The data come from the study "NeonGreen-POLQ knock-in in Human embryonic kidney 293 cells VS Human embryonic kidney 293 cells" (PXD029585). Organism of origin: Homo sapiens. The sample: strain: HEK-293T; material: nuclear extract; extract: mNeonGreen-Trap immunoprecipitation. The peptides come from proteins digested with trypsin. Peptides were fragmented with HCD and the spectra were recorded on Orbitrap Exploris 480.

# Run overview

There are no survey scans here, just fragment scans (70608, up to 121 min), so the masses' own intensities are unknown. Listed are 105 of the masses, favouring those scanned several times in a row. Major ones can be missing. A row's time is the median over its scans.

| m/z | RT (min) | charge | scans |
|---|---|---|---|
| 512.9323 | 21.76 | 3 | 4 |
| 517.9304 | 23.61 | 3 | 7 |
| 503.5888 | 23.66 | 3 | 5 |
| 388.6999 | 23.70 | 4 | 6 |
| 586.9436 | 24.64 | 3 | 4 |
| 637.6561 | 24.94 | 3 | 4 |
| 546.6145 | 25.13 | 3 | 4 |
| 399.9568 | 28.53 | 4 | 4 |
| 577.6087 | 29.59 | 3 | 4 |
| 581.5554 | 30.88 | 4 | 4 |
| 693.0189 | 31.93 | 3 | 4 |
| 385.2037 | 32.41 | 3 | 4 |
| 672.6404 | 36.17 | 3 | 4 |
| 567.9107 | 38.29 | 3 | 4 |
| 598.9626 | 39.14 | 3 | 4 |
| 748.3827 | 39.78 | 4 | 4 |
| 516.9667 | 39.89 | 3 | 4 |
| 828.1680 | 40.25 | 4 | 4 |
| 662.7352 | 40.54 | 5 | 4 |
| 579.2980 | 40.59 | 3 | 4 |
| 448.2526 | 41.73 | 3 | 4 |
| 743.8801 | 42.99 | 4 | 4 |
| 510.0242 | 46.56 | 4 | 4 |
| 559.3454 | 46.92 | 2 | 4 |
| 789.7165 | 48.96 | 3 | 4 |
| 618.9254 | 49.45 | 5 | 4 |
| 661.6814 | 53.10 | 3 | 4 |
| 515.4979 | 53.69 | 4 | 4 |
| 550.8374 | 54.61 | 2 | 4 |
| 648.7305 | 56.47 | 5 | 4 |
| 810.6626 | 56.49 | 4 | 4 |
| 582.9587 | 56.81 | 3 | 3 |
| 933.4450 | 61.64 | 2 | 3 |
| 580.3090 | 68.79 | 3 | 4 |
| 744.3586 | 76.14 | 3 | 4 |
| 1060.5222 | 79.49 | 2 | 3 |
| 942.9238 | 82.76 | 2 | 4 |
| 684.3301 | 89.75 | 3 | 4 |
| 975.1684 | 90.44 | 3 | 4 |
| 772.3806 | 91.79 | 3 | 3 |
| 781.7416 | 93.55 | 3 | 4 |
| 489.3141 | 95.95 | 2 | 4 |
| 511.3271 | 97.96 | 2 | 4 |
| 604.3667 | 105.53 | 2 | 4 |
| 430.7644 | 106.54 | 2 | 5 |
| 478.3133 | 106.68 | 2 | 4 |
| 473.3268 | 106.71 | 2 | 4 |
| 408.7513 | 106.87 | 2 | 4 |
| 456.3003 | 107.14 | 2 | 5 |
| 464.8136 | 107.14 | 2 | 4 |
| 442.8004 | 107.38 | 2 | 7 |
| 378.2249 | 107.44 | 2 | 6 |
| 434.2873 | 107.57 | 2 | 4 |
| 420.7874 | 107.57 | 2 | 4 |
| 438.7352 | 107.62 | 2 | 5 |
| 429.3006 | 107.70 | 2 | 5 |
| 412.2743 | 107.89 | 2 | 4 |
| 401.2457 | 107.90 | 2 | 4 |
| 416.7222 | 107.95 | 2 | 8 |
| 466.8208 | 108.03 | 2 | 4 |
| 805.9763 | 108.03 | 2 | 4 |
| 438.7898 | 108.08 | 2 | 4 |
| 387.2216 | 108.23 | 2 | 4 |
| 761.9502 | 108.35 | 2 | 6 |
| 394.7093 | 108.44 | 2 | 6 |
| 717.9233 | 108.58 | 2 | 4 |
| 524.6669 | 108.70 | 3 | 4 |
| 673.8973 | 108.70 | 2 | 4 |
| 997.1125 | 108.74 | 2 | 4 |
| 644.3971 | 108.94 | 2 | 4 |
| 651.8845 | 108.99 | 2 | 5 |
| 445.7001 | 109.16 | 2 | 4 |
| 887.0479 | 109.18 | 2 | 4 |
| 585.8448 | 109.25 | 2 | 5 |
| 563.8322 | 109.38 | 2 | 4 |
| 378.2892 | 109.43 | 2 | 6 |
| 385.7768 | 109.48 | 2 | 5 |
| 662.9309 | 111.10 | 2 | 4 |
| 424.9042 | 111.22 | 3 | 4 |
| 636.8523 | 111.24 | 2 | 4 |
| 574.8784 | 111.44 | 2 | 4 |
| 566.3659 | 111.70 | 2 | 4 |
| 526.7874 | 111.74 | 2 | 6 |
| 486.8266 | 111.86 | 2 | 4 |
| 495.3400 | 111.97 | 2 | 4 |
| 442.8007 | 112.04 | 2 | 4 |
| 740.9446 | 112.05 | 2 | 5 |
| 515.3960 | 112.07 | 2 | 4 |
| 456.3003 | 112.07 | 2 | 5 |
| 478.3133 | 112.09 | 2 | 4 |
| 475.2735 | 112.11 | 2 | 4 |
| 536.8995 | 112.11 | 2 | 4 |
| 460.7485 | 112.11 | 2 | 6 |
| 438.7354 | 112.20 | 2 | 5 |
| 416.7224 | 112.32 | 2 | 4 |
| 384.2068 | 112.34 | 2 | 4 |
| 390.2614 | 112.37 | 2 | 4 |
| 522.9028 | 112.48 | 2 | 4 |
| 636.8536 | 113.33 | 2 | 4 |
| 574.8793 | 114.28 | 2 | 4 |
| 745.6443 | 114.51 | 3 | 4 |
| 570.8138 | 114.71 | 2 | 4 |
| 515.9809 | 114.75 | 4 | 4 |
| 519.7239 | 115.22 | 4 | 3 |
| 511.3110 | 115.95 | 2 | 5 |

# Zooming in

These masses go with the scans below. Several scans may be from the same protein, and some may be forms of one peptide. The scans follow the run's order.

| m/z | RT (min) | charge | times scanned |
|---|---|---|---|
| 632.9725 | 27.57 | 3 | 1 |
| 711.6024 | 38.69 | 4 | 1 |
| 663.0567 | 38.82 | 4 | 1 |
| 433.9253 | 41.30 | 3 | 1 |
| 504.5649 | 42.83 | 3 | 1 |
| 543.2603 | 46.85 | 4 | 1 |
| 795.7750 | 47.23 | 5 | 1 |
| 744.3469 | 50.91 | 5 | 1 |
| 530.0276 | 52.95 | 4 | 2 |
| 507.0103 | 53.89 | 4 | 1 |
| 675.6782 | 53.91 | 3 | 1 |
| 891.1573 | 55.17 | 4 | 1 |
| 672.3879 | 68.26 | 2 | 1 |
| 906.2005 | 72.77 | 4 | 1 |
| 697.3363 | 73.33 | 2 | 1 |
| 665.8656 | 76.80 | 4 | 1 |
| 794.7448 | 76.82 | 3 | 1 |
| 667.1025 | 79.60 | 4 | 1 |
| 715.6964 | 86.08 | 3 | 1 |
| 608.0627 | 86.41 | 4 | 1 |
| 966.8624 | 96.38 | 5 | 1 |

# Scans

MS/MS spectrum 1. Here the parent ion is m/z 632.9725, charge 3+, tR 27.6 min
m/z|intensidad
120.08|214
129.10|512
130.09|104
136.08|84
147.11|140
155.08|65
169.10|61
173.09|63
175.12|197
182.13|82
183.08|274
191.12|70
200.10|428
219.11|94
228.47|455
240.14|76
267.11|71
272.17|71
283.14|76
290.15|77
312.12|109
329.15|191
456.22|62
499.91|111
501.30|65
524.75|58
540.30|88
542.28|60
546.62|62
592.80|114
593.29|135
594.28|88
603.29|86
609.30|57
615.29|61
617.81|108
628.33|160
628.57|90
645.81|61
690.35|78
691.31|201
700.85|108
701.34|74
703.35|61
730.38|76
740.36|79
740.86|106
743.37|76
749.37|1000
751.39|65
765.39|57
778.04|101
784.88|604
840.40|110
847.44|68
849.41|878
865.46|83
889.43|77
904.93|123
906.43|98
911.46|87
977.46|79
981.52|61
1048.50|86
Ions assigned: {"y1": 175.12, "y10^2": 542.28, "y11^2": 592.80, "y13^2": 700.85, "y14^2": 749.37, "y15^2": 784.88, "y16^2": 849.41, "b2": 200.10, "b3": 329.15, "y14-H2O^2": 740.36, "y14-NH3^2": 740.86, "y16-H2O^2": 840.40, "y17-NH3^2": 904.93, "b2-NH3": 183.08, "b3-NH3": 312.12, "int(GP)": 155.08, "int(AP)": 169.10}
Best candidate: AQEAPSETPRGPGESVER
Certainty: probable
Source protein: Zinc finger protein 646 (ZNF646, O15015)

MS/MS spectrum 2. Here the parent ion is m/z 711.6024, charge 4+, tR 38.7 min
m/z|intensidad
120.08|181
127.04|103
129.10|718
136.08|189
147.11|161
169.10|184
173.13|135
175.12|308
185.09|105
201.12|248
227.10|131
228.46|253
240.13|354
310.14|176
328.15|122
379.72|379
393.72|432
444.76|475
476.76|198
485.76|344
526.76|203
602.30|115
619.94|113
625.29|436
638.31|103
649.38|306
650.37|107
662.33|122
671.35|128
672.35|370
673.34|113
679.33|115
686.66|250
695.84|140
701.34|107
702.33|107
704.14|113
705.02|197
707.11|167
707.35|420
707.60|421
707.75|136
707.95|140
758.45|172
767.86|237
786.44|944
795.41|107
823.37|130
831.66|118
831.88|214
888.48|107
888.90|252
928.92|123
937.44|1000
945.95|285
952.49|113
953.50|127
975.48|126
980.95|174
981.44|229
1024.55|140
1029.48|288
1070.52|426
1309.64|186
Ions assigned: {"y1": 175.12, "y7^2": 444.76, "y10^2": 602.30, "y13^2": 767.86, "y14^2": 831.88, "y15^2": 888.90, "y16^2": 937.44, "y16^3": 625.29, "y17^2": 980.95, "y18^2": 1029.48, "y22^4": 638.31, "b5": 649.38, "b6": 786.44, "b6^2": 393.72, "b8^2": 485.76, "y12-H2O^2": 701.34, "y14-NH3^2": 823.37, "y16-NH3^2": 928.92, "b8-NH3": 953.50, "b8-H2O^2": 476.76, "parent-NH3^4": 707.35, "int(SI-CO)": 173.13, "int(PS)": 185.09, "int(SI)": 201.12, "imm(Y)": 136.08, "parent-NH3^4+i": 707.60, "y17^2+i": 981.44}
Best candidate: HRELLHPSPNQDSEEADSIPRPYR
Certainty: probable
Source protein: Zinc finger protein 646 (ZNF646, O15015)

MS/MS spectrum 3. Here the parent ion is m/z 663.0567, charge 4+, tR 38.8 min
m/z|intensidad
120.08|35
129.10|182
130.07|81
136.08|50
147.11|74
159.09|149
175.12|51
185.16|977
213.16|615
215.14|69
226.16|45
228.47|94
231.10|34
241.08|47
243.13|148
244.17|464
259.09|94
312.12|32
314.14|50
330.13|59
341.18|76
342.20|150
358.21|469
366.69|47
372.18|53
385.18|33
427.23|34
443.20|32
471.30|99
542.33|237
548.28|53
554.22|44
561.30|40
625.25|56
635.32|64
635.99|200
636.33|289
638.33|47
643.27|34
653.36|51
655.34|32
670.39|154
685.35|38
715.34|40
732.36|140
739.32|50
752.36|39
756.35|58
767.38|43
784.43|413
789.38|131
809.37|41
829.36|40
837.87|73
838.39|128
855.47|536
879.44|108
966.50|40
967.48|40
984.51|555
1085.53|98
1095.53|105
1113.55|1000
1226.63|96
Ions assigned: {"y1": 175.12, "y5": 548.28, "y7": 732.36, "y7^2": 366.69, "y8": 789.38, "b8": 879.44, "b16^2": 809.37, "b17^2": 837.87, "y7-NH3": 715.34, "b6-NH3": 638.33, "b11-NH3": 1113.55, "b17-NH3^2": 829.36, "imm(W)": 159.09}
Best candidate: QREGLASHPGPEDGADGWGPSTNSAR
Certainty: probable
Source protein: Zinc finger protein 646 (ZNF646, O15015)
Further peaks fit a co-eluting peptide: VLEEANQAINPK (2+, m/z 663.36): y1 147.11, b2 213.16, y2 244.17, b3 342.20, y3 358.21, y5 542.33, y6 670.39, y7 784.43, y8 855.47, y9 984.51, y11 1226.63

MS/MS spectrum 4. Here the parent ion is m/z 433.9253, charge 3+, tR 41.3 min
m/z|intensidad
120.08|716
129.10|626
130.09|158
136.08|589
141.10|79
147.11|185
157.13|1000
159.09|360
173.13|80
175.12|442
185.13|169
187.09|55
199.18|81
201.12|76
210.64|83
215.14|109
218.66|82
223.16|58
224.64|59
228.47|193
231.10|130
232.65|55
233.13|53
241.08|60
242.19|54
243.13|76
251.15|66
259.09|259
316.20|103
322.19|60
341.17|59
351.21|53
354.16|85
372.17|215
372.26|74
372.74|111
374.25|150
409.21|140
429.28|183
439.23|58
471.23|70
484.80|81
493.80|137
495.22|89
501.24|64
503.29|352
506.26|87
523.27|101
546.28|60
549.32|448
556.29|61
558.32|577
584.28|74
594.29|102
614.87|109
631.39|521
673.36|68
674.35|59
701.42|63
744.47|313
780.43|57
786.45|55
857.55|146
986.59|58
Ions assigned: {"y1": 175.12, "y3": 374.25, "y4": 503.29, "y5": 631.39, "y5^2": 316.20, "y6": 744.47, "y6^2": 372.74, "y7": 857.55, "y7^2": 429.28, "y8": 986.59, "y8^2": 493.80, "y9^2": 558.32, "y10^2": 614.87, "b2": 185.13, "b5": 556.29, "y8-H2O^2": 484.80, "y9-H2O^2": 549.32, "a2": 157.13, "int(IE-CO)": 215.14, "int(EE-CO)": 231.10, "int(EE-H2O)": 241.08, "int(LK)": 242.19, "int(IE)": 243.13, "int(EE)": 259.09, "int(IEE-H2O)": 354.16, "int(IEE)": 372.17}
Best candidate: AIEELLKEAKR
Certainty: secure
Source protein: Protein POLR1D, isoform 2 (POLR1D, P0DPB5)

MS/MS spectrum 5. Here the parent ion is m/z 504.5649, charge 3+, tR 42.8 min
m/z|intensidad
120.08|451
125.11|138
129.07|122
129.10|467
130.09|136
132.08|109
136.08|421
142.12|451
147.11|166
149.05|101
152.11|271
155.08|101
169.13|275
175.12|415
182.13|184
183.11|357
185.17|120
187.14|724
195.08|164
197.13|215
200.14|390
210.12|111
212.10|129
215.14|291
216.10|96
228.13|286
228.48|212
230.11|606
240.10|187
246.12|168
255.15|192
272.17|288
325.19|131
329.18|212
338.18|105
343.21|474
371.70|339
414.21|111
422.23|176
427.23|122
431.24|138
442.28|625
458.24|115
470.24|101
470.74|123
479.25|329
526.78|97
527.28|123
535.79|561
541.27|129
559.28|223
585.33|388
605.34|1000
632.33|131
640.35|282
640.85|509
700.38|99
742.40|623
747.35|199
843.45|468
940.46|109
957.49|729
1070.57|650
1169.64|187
Ions assigned: {"y1": 147.11, "b4": 458.24, "b5": 559.28, "b7": 747.35, "y1-H2O": 129.10, "y1-NH3": 130.09, "b5-H2O": 541.27}
Best candidate: TRAETMGPM[+15.9949]GWMK
Certainty: uncertain
Runners-up: TRAETMGPMGWM[+15.9949]K [outside chance]
Too few site-determining ions to place the modification firmly.
Source protein: Protein POLR1D, isoform 2 (POLR1D, P0DPB5)
Further peaks fit a co-eluting peptide: LTQVLNTHYVAPR (3+, m/z 504.62): y1 175.12, b2 215.14, y2 272.17, y3 343.21, y4 442.28, y5 605.34, y6 742.40, y7 843.45, y8 957.49, y9 1070.57, y10 1169.64

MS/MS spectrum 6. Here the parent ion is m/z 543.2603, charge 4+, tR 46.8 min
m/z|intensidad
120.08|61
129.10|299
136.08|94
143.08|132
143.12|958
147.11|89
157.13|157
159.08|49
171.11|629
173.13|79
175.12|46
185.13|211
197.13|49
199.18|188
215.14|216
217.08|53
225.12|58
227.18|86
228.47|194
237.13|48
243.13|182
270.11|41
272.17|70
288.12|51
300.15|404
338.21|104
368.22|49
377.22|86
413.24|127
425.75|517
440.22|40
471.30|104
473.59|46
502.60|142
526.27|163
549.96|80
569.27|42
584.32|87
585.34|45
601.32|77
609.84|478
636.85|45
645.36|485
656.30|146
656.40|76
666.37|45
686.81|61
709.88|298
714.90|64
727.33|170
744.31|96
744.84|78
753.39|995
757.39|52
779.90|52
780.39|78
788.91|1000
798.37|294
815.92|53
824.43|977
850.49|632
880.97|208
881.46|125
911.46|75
Ions assigned: {"y1": 147.11, "y12^2": 686.81, "y13^2": 744.31, "b2": 237.13, "b5": 584.32, "y1-H2O": 129.10, "b7-H2O": 780.39, "imm(F)": 120.08, "imm(Y)": 136.08}
Best candidate: VHTFVVDCSNREDIYSSAK
Certainty: probable
Source protein: Estradiol 17-beta-dehydrogenase 11 (HSD17B11, Q8NBQ5)
Further peaks fit a co-eluting peptide: GLELLAASEAPRDPPGQAKPR (4+, m/z 544.05): b2 171.11, y1 175.12, y2 272.17, b3 300.15, b4 413.24, y4 471.30, y8 850.49

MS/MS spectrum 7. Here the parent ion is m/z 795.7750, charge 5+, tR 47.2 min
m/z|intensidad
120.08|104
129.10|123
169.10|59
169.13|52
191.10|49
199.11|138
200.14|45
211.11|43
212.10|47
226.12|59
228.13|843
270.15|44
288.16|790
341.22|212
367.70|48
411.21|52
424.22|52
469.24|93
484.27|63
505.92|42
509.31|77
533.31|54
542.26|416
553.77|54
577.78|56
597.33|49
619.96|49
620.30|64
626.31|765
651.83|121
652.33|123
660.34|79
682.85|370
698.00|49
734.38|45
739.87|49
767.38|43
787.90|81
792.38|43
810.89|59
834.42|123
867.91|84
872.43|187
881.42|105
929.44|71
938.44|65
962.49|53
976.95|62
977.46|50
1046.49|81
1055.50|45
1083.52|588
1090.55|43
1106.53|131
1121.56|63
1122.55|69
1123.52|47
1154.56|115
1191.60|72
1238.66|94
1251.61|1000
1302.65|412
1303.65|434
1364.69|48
Ions assigned: {"y4": 533.31, "y7": 834.42, "y8": 962.49, "y9": 1090.55, "y10": 1191.60, "y13^2": 767.38, "y14^2": 810.89, "y15^2": 867.91, "y17^2": 976.95, "b5": 597.33, "b6": 734.38, "b6^2": 367.70, "b7^2": 411.21, "b13^3": 505.92, "b17^2": 938.44, "b19^2": 1055.50, "y1-H2O": 129.10, "b17-H2O^2": 929.44, "b19-H2O^2": 1046.49, "parent-NH3^5": 792.38, "imm(F)": 120.08}
Best candidate: RIPTEHSVLESHESEGSFSMNSNDITQQSVDTREK
Certainty: probable
Source protein: Zinc finger and SCAN domain-containing protein 30 (ZSCAN30, Q86W11)
Further peaks fit a co-eluting peptide: INLPAPNPDHVGGYK (2+, m/z 796.42): b2 228.13, b3 341.22, y4 424.22, b5 509.31, y6 660.34, y8 872.43, y10 1083.52, y11 1154.56, y12 1251.61, y13 1364.69

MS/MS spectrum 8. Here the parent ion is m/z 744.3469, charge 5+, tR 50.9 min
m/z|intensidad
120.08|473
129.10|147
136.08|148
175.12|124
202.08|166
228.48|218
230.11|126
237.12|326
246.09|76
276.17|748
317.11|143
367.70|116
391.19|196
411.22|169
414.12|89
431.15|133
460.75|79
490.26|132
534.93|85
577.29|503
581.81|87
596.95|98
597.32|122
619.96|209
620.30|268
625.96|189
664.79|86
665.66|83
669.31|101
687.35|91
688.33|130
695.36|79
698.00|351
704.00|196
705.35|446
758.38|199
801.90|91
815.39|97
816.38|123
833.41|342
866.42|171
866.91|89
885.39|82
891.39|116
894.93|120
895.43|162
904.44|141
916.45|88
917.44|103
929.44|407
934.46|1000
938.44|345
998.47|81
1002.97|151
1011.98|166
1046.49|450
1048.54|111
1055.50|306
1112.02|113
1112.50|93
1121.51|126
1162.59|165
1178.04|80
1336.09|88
Compared with scan 7, this peptide measures about 257.14 Da lighter. Recurring here: scan 7's b6^2, b7^2, b17^2 and b19^2. Shifted by that mass: scan 7's y4 to 276.17 (y2 here), y7 to 577.29 (y5 here), y8 to 705.35 (y6 here), y9 to 833.41 (y7 here), y10 to 934.46 (y8 here).
Ions assigned: {"y1": 175.12, "y2": 276.17, "y3": 391.19, "y4": 490.26, "y5": 577.29, "y6": 705.35, "y7": 833.41, "y8": 934.46, "b6^2": 367.70, "b7^2": 411.22, "b8^2": 460.75, "b10^2": 581.81, "b13^2": 758.38, "b14^2": 801.90, "b14^3": 534.93, "b15^2": 866.42, "b16^2": 894.93, "b16^3": 596.95, "b17^2": 938.44, "b17^3": 625.96, "b18^2": 1011.98, "b19^2": 1055.50, "b19^3": 704.00, "b21^2": 1178.04, "b24^2": 1336.09, "y4-NH3^2": 237.12, "y6-H2O": 687.35, "y6-NH3": 688.33, "y7-NH3": 816.38, "y8-H2O": 916.45, "y8-NH3": 917.44, "b17-H2O^2": 929.44, "b18-H2O^2": 1002.97, "b19-H2O^2": 1046.49, "b20-H2O^2": 1112.02, "b20-NH3^2": 1112.50, "int(NS)": 202.08, "int(TQ)": 230.11, "int(MN)": 246.09, "int(SND)": 317.11, "int(NSND)": 431.15, "imm(F)": 120.08, "b16^2+i": 895.43}
Best candidate: RIPTEHSVLESHESEGSFSMNSNDITQQSVDTR
Certainty: secure
Source protein: Zinc finger and SCAN domain-containing protein 30 (ZSCAN30, Q86W11)

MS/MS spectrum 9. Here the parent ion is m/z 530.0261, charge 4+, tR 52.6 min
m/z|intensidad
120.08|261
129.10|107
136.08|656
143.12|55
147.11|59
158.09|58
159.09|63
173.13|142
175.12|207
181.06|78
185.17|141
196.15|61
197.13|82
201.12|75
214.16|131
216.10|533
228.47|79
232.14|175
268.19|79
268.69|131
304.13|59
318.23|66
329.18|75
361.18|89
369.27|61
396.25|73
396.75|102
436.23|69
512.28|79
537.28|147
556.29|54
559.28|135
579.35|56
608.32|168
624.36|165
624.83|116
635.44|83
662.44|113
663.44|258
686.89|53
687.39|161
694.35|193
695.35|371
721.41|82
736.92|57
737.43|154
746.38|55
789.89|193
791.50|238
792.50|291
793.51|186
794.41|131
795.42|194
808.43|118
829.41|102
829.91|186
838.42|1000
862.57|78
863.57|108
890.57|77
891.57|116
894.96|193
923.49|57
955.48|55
Ions assigned: {"y1": 175.12, "y3": 436.23, "y4": 537.28, "y5": 608.32, "y6": 721.41, "y7": 808.43, "y10^2": 624.83, "y12^2": 746.38, "y13^2": 789.89, "y14^2": 838.42, "y14^3": 559.28, "y15^2": 894.96, "b2": 201.12, "b3": 329.18, "y1-NH3": 158.09, "y14-H2O^2": 829.41, "y14-NH3^2": 829.91, "a2": 173.13, "imm(F)": 120.08}
Best candidate: ISQLPSQDRHFSLATFNR
Certainty: secure
Source protein: Zinc finger and SCAN domain-containing protein 30 (ZSCAN30, Q86W11)

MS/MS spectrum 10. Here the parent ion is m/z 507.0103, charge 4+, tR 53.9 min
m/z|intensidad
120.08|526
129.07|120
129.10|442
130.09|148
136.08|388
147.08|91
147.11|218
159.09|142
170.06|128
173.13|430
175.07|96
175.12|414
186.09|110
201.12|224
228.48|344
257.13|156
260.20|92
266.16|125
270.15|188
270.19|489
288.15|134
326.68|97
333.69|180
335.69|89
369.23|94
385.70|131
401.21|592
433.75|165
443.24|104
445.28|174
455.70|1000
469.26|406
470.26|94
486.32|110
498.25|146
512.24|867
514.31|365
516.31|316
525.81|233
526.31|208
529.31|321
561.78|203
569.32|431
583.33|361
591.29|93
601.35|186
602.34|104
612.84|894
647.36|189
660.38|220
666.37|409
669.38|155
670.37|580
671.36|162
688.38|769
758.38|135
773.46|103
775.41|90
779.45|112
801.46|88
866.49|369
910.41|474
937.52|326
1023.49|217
Ions assigned: {"y1": 147.11, "y2": 260.20, "y4": 445.28, "y5": 516.31, "y6": 647.36, "y7": 775.41, "b8": 910.41, "b8^2": 455.70, "b9": 1023.49, "b9^2": 512.24, "b10^2": 561.78, "y1-H2O": 129.10, "y1-NH3": 130.09, "y7-NH3": 758.38, "int(AAN)": 257.13, "int(ELVQ)": 470.26}
Best candidate: HASREEAELVQQMAANIK
Certainty: secure
Source protein: Transmembrane protein 120B (TMEM120B, A0PK00)
Further peaks fit a co-eluting peptide: RLPFSSLSSLASLHKPER (4+, m/z 507.04): y1 175.12, b2 270.19, y3 401.21, b4 514.31, y4 529.31, b5 601.35, y5 666.37, b6 688.38, y6 779.45, b7 801.46, y7 866.49, y8 937.52

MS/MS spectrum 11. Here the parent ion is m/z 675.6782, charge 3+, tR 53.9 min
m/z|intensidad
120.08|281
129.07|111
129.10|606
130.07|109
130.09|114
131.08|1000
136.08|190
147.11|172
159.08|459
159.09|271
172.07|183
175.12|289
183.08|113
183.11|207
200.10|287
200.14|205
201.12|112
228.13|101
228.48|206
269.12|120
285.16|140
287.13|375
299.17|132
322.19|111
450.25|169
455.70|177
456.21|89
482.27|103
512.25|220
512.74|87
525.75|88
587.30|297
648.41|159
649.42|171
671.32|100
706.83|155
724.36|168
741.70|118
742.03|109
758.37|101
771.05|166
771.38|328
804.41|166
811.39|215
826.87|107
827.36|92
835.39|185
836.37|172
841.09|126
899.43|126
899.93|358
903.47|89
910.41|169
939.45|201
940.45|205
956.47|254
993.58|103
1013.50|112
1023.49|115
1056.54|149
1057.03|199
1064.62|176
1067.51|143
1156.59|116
Same neutral mass as scan 10, in a different charge state and at about the same time. Shared peaks include scan 10's b8, b8^2, b9, b9^2 and y1.
Ions assigned: {"y1": 147.11, "y8": 903.47, "b8": 910.41, "b8^2": 455.70, "b9": 1023.49, "b9^2": 512.25, "y1-H2O": 129.10, "y1-NH3": 130.09}
Best candidate: HASREEAELVQQMAANIK
Certainty: uncertain
Source protein: Transmembrane protein 120B (TMEM120B, A0PK00), if the peptide is right
Further peaks fit a co-eluting peptide: SAQVAQSLLKEEASWQQSHHQFR (4+, m/z 674.59): b2 159.08, y1 175.12, b3 287.13, y2 322.19, y3 450.25, y4 587.30, y5 724.36, y6 811.39, y7 939.45, y8 1067.51

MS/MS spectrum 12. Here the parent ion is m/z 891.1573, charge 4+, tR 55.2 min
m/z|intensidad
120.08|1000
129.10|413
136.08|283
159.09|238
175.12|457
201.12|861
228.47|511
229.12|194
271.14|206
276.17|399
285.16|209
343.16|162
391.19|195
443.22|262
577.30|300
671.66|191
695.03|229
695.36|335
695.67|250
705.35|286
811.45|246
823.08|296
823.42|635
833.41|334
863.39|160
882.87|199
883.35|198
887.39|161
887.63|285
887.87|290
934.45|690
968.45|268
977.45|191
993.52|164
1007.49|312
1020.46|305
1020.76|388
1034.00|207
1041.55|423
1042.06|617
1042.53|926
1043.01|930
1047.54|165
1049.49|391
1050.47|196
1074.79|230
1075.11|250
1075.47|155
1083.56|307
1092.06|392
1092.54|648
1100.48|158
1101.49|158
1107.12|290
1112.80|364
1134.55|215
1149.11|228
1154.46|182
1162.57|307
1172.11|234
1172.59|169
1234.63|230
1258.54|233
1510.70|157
Compared with scan 8, this peptide measures about 156.10 Da lighter. Shared peaks include that scan's y1, y2, y3, y5, y6, y7 and y8. Moved by the same mass, divided by the ion's charge: that scan's b19^2 to 977.45 (b18^2 here).
Ions assigned: {"y1": 175.12, "y2": 276.17, "y3": 391.19, "y5": 577.30, "y6": 705.35, "y7": 833.41, "y8": 934.45, "y9": 1047.54, "y10": 1162.57, "b18^2": 977.45, "b18-H2O^2": 968.45, "int(NDI)": 343.16, "imm(F)": 120.08}
Best candidate: IPTEHSVLESHESEGSFSMNSNDITQQSVDTR
Certainty: probable
Source protein: Zinc finger and SCAN domain-containing protein 30 (ZSCAN30, Q86W11)

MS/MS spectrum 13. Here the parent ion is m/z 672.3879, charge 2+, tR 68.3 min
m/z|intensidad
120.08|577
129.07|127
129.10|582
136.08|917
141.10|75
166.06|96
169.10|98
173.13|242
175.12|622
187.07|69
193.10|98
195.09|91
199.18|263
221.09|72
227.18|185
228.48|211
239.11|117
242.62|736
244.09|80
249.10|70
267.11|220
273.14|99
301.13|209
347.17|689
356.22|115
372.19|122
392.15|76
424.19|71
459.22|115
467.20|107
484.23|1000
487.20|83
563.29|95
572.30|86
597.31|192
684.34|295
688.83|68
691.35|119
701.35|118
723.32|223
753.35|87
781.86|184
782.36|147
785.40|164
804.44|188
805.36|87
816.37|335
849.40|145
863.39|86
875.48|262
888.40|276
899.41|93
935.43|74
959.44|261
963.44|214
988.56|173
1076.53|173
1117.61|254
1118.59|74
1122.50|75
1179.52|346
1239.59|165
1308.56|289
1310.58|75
Ions assigned: {"y1": 175.12, "y4": 563.29, "y5": 691.35, "y6": 804.44, "y7": 875.48, "y8": 988.56, "y9": 1117.61, "b2": 227.18, "b3": 356.22, "a2": 199.18, "imm(Y)": 136.08}
Best candidate: LLELALQQYPR
Certainty: secure
Source protein: DnaJ homolog subfamily C member 1 (DNAJC1, Q96KC8)

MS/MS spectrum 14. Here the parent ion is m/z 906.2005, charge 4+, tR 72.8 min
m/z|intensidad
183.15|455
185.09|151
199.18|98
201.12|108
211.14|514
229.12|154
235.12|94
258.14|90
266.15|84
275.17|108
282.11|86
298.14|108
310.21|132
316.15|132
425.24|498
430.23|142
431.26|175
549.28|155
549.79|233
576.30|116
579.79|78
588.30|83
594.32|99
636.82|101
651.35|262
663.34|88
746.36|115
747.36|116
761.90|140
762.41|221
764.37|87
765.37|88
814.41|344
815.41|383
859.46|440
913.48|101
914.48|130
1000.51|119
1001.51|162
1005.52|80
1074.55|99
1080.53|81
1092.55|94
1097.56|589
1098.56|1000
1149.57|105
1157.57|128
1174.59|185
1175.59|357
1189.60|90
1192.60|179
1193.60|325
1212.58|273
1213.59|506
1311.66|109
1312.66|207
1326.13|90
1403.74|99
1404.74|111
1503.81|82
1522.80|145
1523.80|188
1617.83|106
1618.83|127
Ions assigned: no assignments
Best candidate: unassigned
Seems to contain ions of: IDSIPHLNNSTPLVDPSVYGYGVQK (3+, m/z 905.13): b2 229.12, y2 275.17, b3 316.15, y4 431.26, y5 594.32, y6 651.35, y7 814.41, y8 913.48, y9 1000.51, y10 1097.56, b11 1192.60, y11 1212.58, y12 1311.66

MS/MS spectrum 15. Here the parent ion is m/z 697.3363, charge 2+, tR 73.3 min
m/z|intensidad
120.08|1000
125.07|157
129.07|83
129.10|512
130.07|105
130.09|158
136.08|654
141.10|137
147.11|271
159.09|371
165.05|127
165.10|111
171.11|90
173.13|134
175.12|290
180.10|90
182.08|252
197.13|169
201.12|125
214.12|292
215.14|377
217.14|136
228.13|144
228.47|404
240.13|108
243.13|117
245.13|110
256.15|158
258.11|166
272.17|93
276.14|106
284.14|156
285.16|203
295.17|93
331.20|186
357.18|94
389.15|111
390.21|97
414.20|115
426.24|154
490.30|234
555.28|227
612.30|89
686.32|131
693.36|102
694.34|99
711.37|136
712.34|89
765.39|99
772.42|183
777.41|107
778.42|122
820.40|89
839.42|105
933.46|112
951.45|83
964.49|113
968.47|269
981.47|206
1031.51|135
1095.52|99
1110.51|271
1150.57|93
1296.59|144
Ions assigned: {"y1": 182.08, "y2": 295.17, "b2": 214.12, "b3": 285.16, "b4": 414.20, "b6": 612.30, "b7": 711.37, "b8": 839.42, "b9": 968.47, "b7-H2O": 693.36, "b7-NH3": 694.34, "b9-NH3": 951.45, "int(QEM)": 389.15, "int(PTVQE)": 555.28, "int(PTVQEM)": 686.32, "imm(Y)": 136.08}
Best candidate: VNAEPTVQEMIY
Certainty: secure
Source protein: Isoform 2 of Zinc finger protein ZIC 3 (ZIC3, O60481-2)

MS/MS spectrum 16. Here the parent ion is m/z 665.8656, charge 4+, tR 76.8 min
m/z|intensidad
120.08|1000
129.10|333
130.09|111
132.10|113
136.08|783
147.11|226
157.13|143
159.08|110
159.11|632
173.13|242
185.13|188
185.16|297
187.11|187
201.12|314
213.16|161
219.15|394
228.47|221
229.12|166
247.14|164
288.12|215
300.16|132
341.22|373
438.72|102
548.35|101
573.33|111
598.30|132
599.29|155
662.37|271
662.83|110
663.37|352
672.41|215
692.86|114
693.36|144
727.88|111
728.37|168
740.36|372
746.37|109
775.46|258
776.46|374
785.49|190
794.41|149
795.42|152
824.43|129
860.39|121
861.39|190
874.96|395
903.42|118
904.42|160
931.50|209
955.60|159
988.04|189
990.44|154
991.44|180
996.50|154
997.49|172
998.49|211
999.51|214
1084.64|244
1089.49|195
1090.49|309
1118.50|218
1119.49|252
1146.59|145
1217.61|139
Ions assigned: {"y1": 147.11, "y16^2": 824.43, "y17^2": 874.96, "y18^2": 931.50, "y19^2": 988.04, "b2": 187.11, "y1-H2O": 129.10, "y1-NH3": 130.09, "y2-NH3": 201.12, "a2": 159.11, "int(TGE)": 288.12, "int(GEI)": 300.16, "imm(F)": 120.08, "imm(Y)": 136.08}
Best candidate: SVTGEIVLITGAGHGIGRLTAYEFAK
Certainty: probable
Source protein: Estradiol 17-beta-dehydrogenase 11 (HSD17B11, Q8NBQ5)

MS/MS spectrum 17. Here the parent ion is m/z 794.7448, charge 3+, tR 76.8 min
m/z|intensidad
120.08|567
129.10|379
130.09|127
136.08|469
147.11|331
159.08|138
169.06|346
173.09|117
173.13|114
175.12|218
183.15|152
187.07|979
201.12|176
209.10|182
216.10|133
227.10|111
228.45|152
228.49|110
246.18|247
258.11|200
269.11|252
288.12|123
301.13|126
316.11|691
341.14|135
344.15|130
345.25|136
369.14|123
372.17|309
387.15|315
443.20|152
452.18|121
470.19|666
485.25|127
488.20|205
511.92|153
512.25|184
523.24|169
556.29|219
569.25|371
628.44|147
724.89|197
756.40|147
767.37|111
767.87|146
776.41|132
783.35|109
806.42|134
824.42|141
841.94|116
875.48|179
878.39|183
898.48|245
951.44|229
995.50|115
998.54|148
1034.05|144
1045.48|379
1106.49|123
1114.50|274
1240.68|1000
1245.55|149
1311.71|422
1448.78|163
Ions assigned: {"y1": 147.11, "y2": 246.18, "y3": 345.25, "y3^2": 173.13, "y6": 628.44, "y11": 1240.68, "y12": 1311.71, "y13": 1448.78, "y13^2": 724.89, "y14^2": 806.42, "y15^2": 841.94, "y16^2": 898.48, "y18^2": 998.54, "y19^2": 1034.05, "b2": 187.07, "b3": 316.11, "b4": 387.15, "b5": 488.20, "y1-H2O": 129.10, "y1-NH3": 130.09, "b2-H2O": 169.06, "b4-H2O": 369.14, "b5-H2O": 470.19, "b6-H2O": 569.25, "a2": 159.08, "a3": 288.12, "int(AT)": 173.09, "int(TV)": 201.12, "int(HA)": 209.10, "int(PE)": 227.10, "int(EQ)": 258.11, "int(YH)": 301.13, "int(AYH)": 372.17, "int(AYHA)": 443.20, "int(LAYH)": 485.25, "imm(Y)": 136.08}
Best candidate: [+42.0106]-SGEATVLAYHAPEEQEGLLVVK
Certainty: secure
Source protein: Zinc finger and SCAN domain-containing protein 30 (ZSCAN30, Q86W11)

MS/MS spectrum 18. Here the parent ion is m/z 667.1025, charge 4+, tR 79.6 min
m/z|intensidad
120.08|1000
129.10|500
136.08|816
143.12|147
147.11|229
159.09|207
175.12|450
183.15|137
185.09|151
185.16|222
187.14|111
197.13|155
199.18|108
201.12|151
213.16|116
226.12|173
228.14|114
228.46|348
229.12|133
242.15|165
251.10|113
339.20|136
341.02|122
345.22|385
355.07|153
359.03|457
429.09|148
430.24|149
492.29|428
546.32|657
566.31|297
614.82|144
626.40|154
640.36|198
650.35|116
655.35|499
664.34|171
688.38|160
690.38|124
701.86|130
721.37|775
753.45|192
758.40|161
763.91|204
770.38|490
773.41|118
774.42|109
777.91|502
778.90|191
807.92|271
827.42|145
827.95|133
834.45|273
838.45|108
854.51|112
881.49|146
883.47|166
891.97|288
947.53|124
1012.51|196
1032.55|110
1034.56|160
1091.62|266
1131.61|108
Ions assigned: {"y1": 175.12, "y3": 345.22, "y4": 492.29, "y5": 655.35, "y6": 770.38, "y7": 883.47, "y8": 1012.51, "b11^2": 614.82, "b12^2": 664.34, "b13^2": 721.37, "b14^2": 777.91, "b16^2": 891.97, "b3-H2O": 226.12, "int(VL-CO)": 185.16, "int(LD-CO)": 201.12, "int(VL)": 213.16, "int(NL)": 228.14, "int(LD)": 229.12, "imm(F)": 120.08, "imm(Y)": 136.08}
Best candidate: GSVVLDHVFHHVNLVEIDYFGLR
Certainty: secure
Source protein: Band 4.1-like protein 4A (EPB41L4A, Q9HCS5)

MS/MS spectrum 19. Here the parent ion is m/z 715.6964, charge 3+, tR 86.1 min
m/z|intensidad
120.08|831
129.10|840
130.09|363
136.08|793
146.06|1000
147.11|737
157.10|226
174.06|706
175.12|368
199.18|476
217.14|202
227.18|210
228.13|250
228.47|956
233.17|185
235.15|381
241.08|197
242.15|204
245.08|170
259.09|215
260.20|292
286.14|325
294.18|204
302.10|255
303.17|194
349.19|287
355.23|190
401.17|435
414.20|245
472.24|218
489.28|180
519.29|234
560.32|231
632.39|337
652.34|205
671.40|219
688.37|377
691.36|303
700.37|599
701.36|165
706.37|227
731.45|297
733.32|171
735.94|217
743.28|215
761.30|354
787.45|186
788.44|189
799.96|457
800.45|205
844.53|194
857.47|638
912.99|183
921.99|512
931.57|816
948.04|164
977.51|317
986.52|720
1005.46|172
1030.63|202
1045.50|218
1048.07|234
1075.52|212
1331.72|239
Ions assigned: {"y1": 147.11, "y2": 260.20, "y11^2": 671.40, "y12^2": 735.94, "y13^2": 799.96, "y14^2": 857.47, "y15^2": 921.99, "y16^2": 986.52, "b1": 174.06, "y1-H2O": 129.10, "y1-NH3": 130.09, "y15-H2O^2": 912.99, "y16-H2O^2": 977.51, "a1": 146.06}
Best candidate: [+42.0106]-MEEDQELERKAIEELLK
Certainty: secure
Source protein: Protein POLR1D, isoform 2 (POLR1D, P0DPB5)

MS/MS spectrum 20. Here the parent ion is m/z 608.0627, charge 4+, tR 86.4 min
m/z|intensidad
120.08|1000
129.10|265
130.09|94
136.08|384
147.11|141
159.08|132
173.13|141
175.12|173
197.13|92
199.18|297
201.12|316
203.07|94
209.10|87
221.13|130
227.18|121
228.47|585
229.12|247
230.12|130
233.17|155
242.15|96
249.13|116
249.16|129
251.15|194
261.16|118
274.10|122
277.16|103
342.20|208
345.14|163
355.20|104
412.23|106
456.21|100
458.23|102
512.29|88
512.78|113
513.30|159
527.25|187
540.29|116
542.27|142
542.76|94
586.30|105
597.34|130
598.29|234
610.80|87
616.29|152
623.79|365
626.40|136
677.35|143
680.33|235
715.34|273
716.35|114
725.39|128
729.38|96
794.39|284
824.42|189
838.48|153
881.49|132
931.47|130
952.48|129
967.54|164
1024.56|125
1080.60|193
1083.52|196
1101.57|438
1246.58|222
Ions assigned: {"y1": 147.11, "y3": 412.23, "y4": 540.29, "y5": 677.35, "y6": 824.42, "y7": 952.48, "y8": 1083.52, "y8^2": 542.27, "y9": 1246.58, "y9^2": 623.79, "y10^2": 680.33, "y12^2": 794.39, "b2": 159.08, "b7": 616.29, "b8": 729.38, "y1-H2O": 129.10, "y1-NH3": 130.09, "b5-H2O": 456.21, "b6-H2O": 527.25, "b7-H2O": 598.29, "int(SDA)": 274.10, "int(LLD)": 342.20, "int(SDAA)": 345.14, "imm(F)": 120.08, "imm(Y)": 136.08}
Best candidate: ASISDAALLDIIYMQFHQHQK
Certainty: secure
Source protein: Centromere protein N (CENPN, Q96H22)

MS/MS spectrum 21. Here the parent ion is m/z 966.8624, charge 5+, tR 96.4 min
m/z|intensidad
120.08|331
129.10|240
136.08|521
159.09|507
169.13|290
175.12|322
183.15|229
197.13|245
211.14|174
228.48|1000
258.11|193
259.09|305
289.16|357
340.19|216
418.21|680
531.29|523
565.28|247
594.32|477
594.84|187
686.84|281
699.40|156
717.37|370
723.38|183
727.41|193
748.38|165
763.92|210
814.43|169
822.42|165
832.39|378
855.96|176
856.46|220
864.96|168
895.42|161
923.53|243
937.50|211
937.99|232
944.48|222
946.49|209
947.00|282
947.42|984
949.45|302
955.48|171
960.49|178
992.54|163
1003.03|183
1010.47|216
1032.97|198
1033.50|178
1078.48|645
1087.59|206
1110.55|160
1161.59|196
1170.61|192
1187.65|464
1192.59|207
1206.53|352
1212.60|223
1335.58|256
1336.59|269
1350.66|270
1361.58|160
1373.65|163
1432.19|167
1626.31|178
Ions assigned: {"y1": 175.12, "y2": 289.16, "y3": 418.21, "y4": 531.29, "y5": 717.37, "y6": 832.39, "y7": 947.42, "y8": 1078.48, "y9": 1206.53, "y10": 1335.58, "b6": 727.41, "b8": 923.53, "b10": 1187.65, "b10^2": 594.32, "b12^2": 699.40, "b13^2": 763.92, "b14^2": 814.43, "b15^2": 864.96, "b16^2": 946.49, "b17^2": 1003.03, "b28^2": 1626.31, "b10-NH3": 1170.61, "b15-H2O^2": 855.96, "b15-NH3^2": 856.46, "b16-H2O^2": 937.50, "b16-NH3^2": 937.99, "b25-NH3^2": 1432.19, "int(PV-CO)": 169.13, "int(PL-CO)": 183.15, "int(PV)": 197.13, "int(PL)": 211.14, "int(EQ)": 258.11, "int(EE)": 259.09, "int(PLE)": 340.19, "imm(F)": 120.08, "imm(Y)": 136.08, "imm(W)": 159.09, "y10+i": 1336.59}
Best candidate: KPKPEFPVYTPLETTYIQSYDHGTSIEEIEEQMDDWLENR via the M+2 peak
Certainty: secure
Source protein: DnaJ homolog subfamily C member 1 (DNAJC1, Q96KC8)

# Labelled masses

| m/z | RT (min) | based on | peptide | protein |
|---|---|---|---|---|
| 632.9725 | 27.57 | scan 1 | AQEAPSETPRGPGESVER | ZNF646 |
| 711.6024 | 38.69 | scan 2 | HRELLHPSPNQDSEEADSIPRPYR | ZNF646 |
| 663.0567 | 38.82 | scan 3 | QREGLASHPGPEDGADGWGPSTNSAR | ZNF646 |
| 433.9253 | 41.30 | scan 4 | AIEELLKEAKR | POLR1D |
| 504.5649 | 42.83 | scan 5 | TRAETMGPM[+15.9949]GWMK (site uncertain) | POLR1D |
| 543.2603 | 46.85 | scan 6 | VHTFVVDCSNREDIYSSAK | HSD17B11 |
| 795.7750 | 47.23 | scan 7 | RIPTEHSVLESHESEGSFSMNSNDITQQSVDTREK | ZSCAN30 |
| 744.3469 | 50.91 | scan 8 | RIPTEHSVLESHESEGSFSMNSNDITQQSVDTR | ZSCAN30 |
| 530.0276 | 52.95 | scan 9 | ISQLPSQDRHFSLATFNR | ZSCAN30 |
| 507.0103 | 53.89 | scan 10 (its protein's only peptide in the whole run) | HASREEAELVQQMAANIK | TMEM120B (rests on one peptide) |
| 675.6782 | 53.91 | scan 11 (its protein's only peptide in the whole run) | HASREEAELVQQMAANIK (uncertain) | TMEM120B, if the peptide is right (rests on one peptide) |
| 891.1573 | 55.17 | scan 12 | IPTEHSVLESHESEGSFSMNSNDITQQSVDTR | ZSCAN30 |
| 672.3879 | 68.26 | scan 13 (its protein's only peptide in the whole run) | LLELALQQYPR | DNAJC1 (rests on one peptide) |
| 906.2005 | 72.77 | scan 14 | unlabelled | - |
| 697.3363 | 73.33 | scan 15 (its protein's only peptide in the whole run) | VNAEPTVQEMIY | ZIC3 (rests on one peptide) |
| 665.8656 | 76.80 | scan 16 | SVTGEIVLITGAGHGIGRLTAYEFAK | HSD17B11 |
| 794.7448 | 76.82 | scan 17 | [+42.0106]-SGEATVLAYHAPEEQEGLLVVK | ZSCAN30 |
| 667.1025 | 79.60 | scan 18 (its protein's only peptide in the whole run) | GSVVLDHVFHHVNLVEIDYFGLR | EPB41L4A (rests on one peptide) |
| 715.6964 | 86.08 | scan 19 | [+42.0106]-MEEDQELERKAIEELLK | POLR1D |
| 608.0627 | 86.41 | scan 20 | ASISDAALLDIIYMQFHQHQK | CENPN |
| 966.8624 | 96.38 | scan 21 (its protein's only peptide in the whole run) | KPKPEFPVYTPLETTYIQSYDHGTSIEEIEEQMDDWLENR via the M+2 peak | DNAJC1 (rests on one peptide) |

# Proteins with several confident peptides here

- Scans 1, 2 and 3: 3 peptides of Zinc finger protein 646 (ZNF646, O15015). These scans cover residues 26-49, 170-195 and 1641-1658 of its 1832 residues.
- Scans 4, 5 and 19: 3 peptides of Protein POLR1D, isoform 2 (POLR1D, P0DPB5). These scans cover residues 1-21 and 24-36 of its 122 residues.
- Scans 6 and 16: 2 peptides of Estradiol 17-beta-dehydrogenase 11 (HSD17B11, Q8NBQ5). These scans cover residues 33-58 and 87-105 of its 300 residues.
- Scans 7, 8, 9, 12 and 17: 5 peptides of Zinc finger and SCAN domain-containing protein 30 (ZSCAN30, Q86W11). These scans cover residues 2-23 and 247-299 of its 494 residues.
- Scans 13 and 21: 2 peptides of DnaJ homolog subfamily C member 1 (DNAJC1, Q96KC8). These scans cover residues 280-319 and 504-514 of its 554 residues.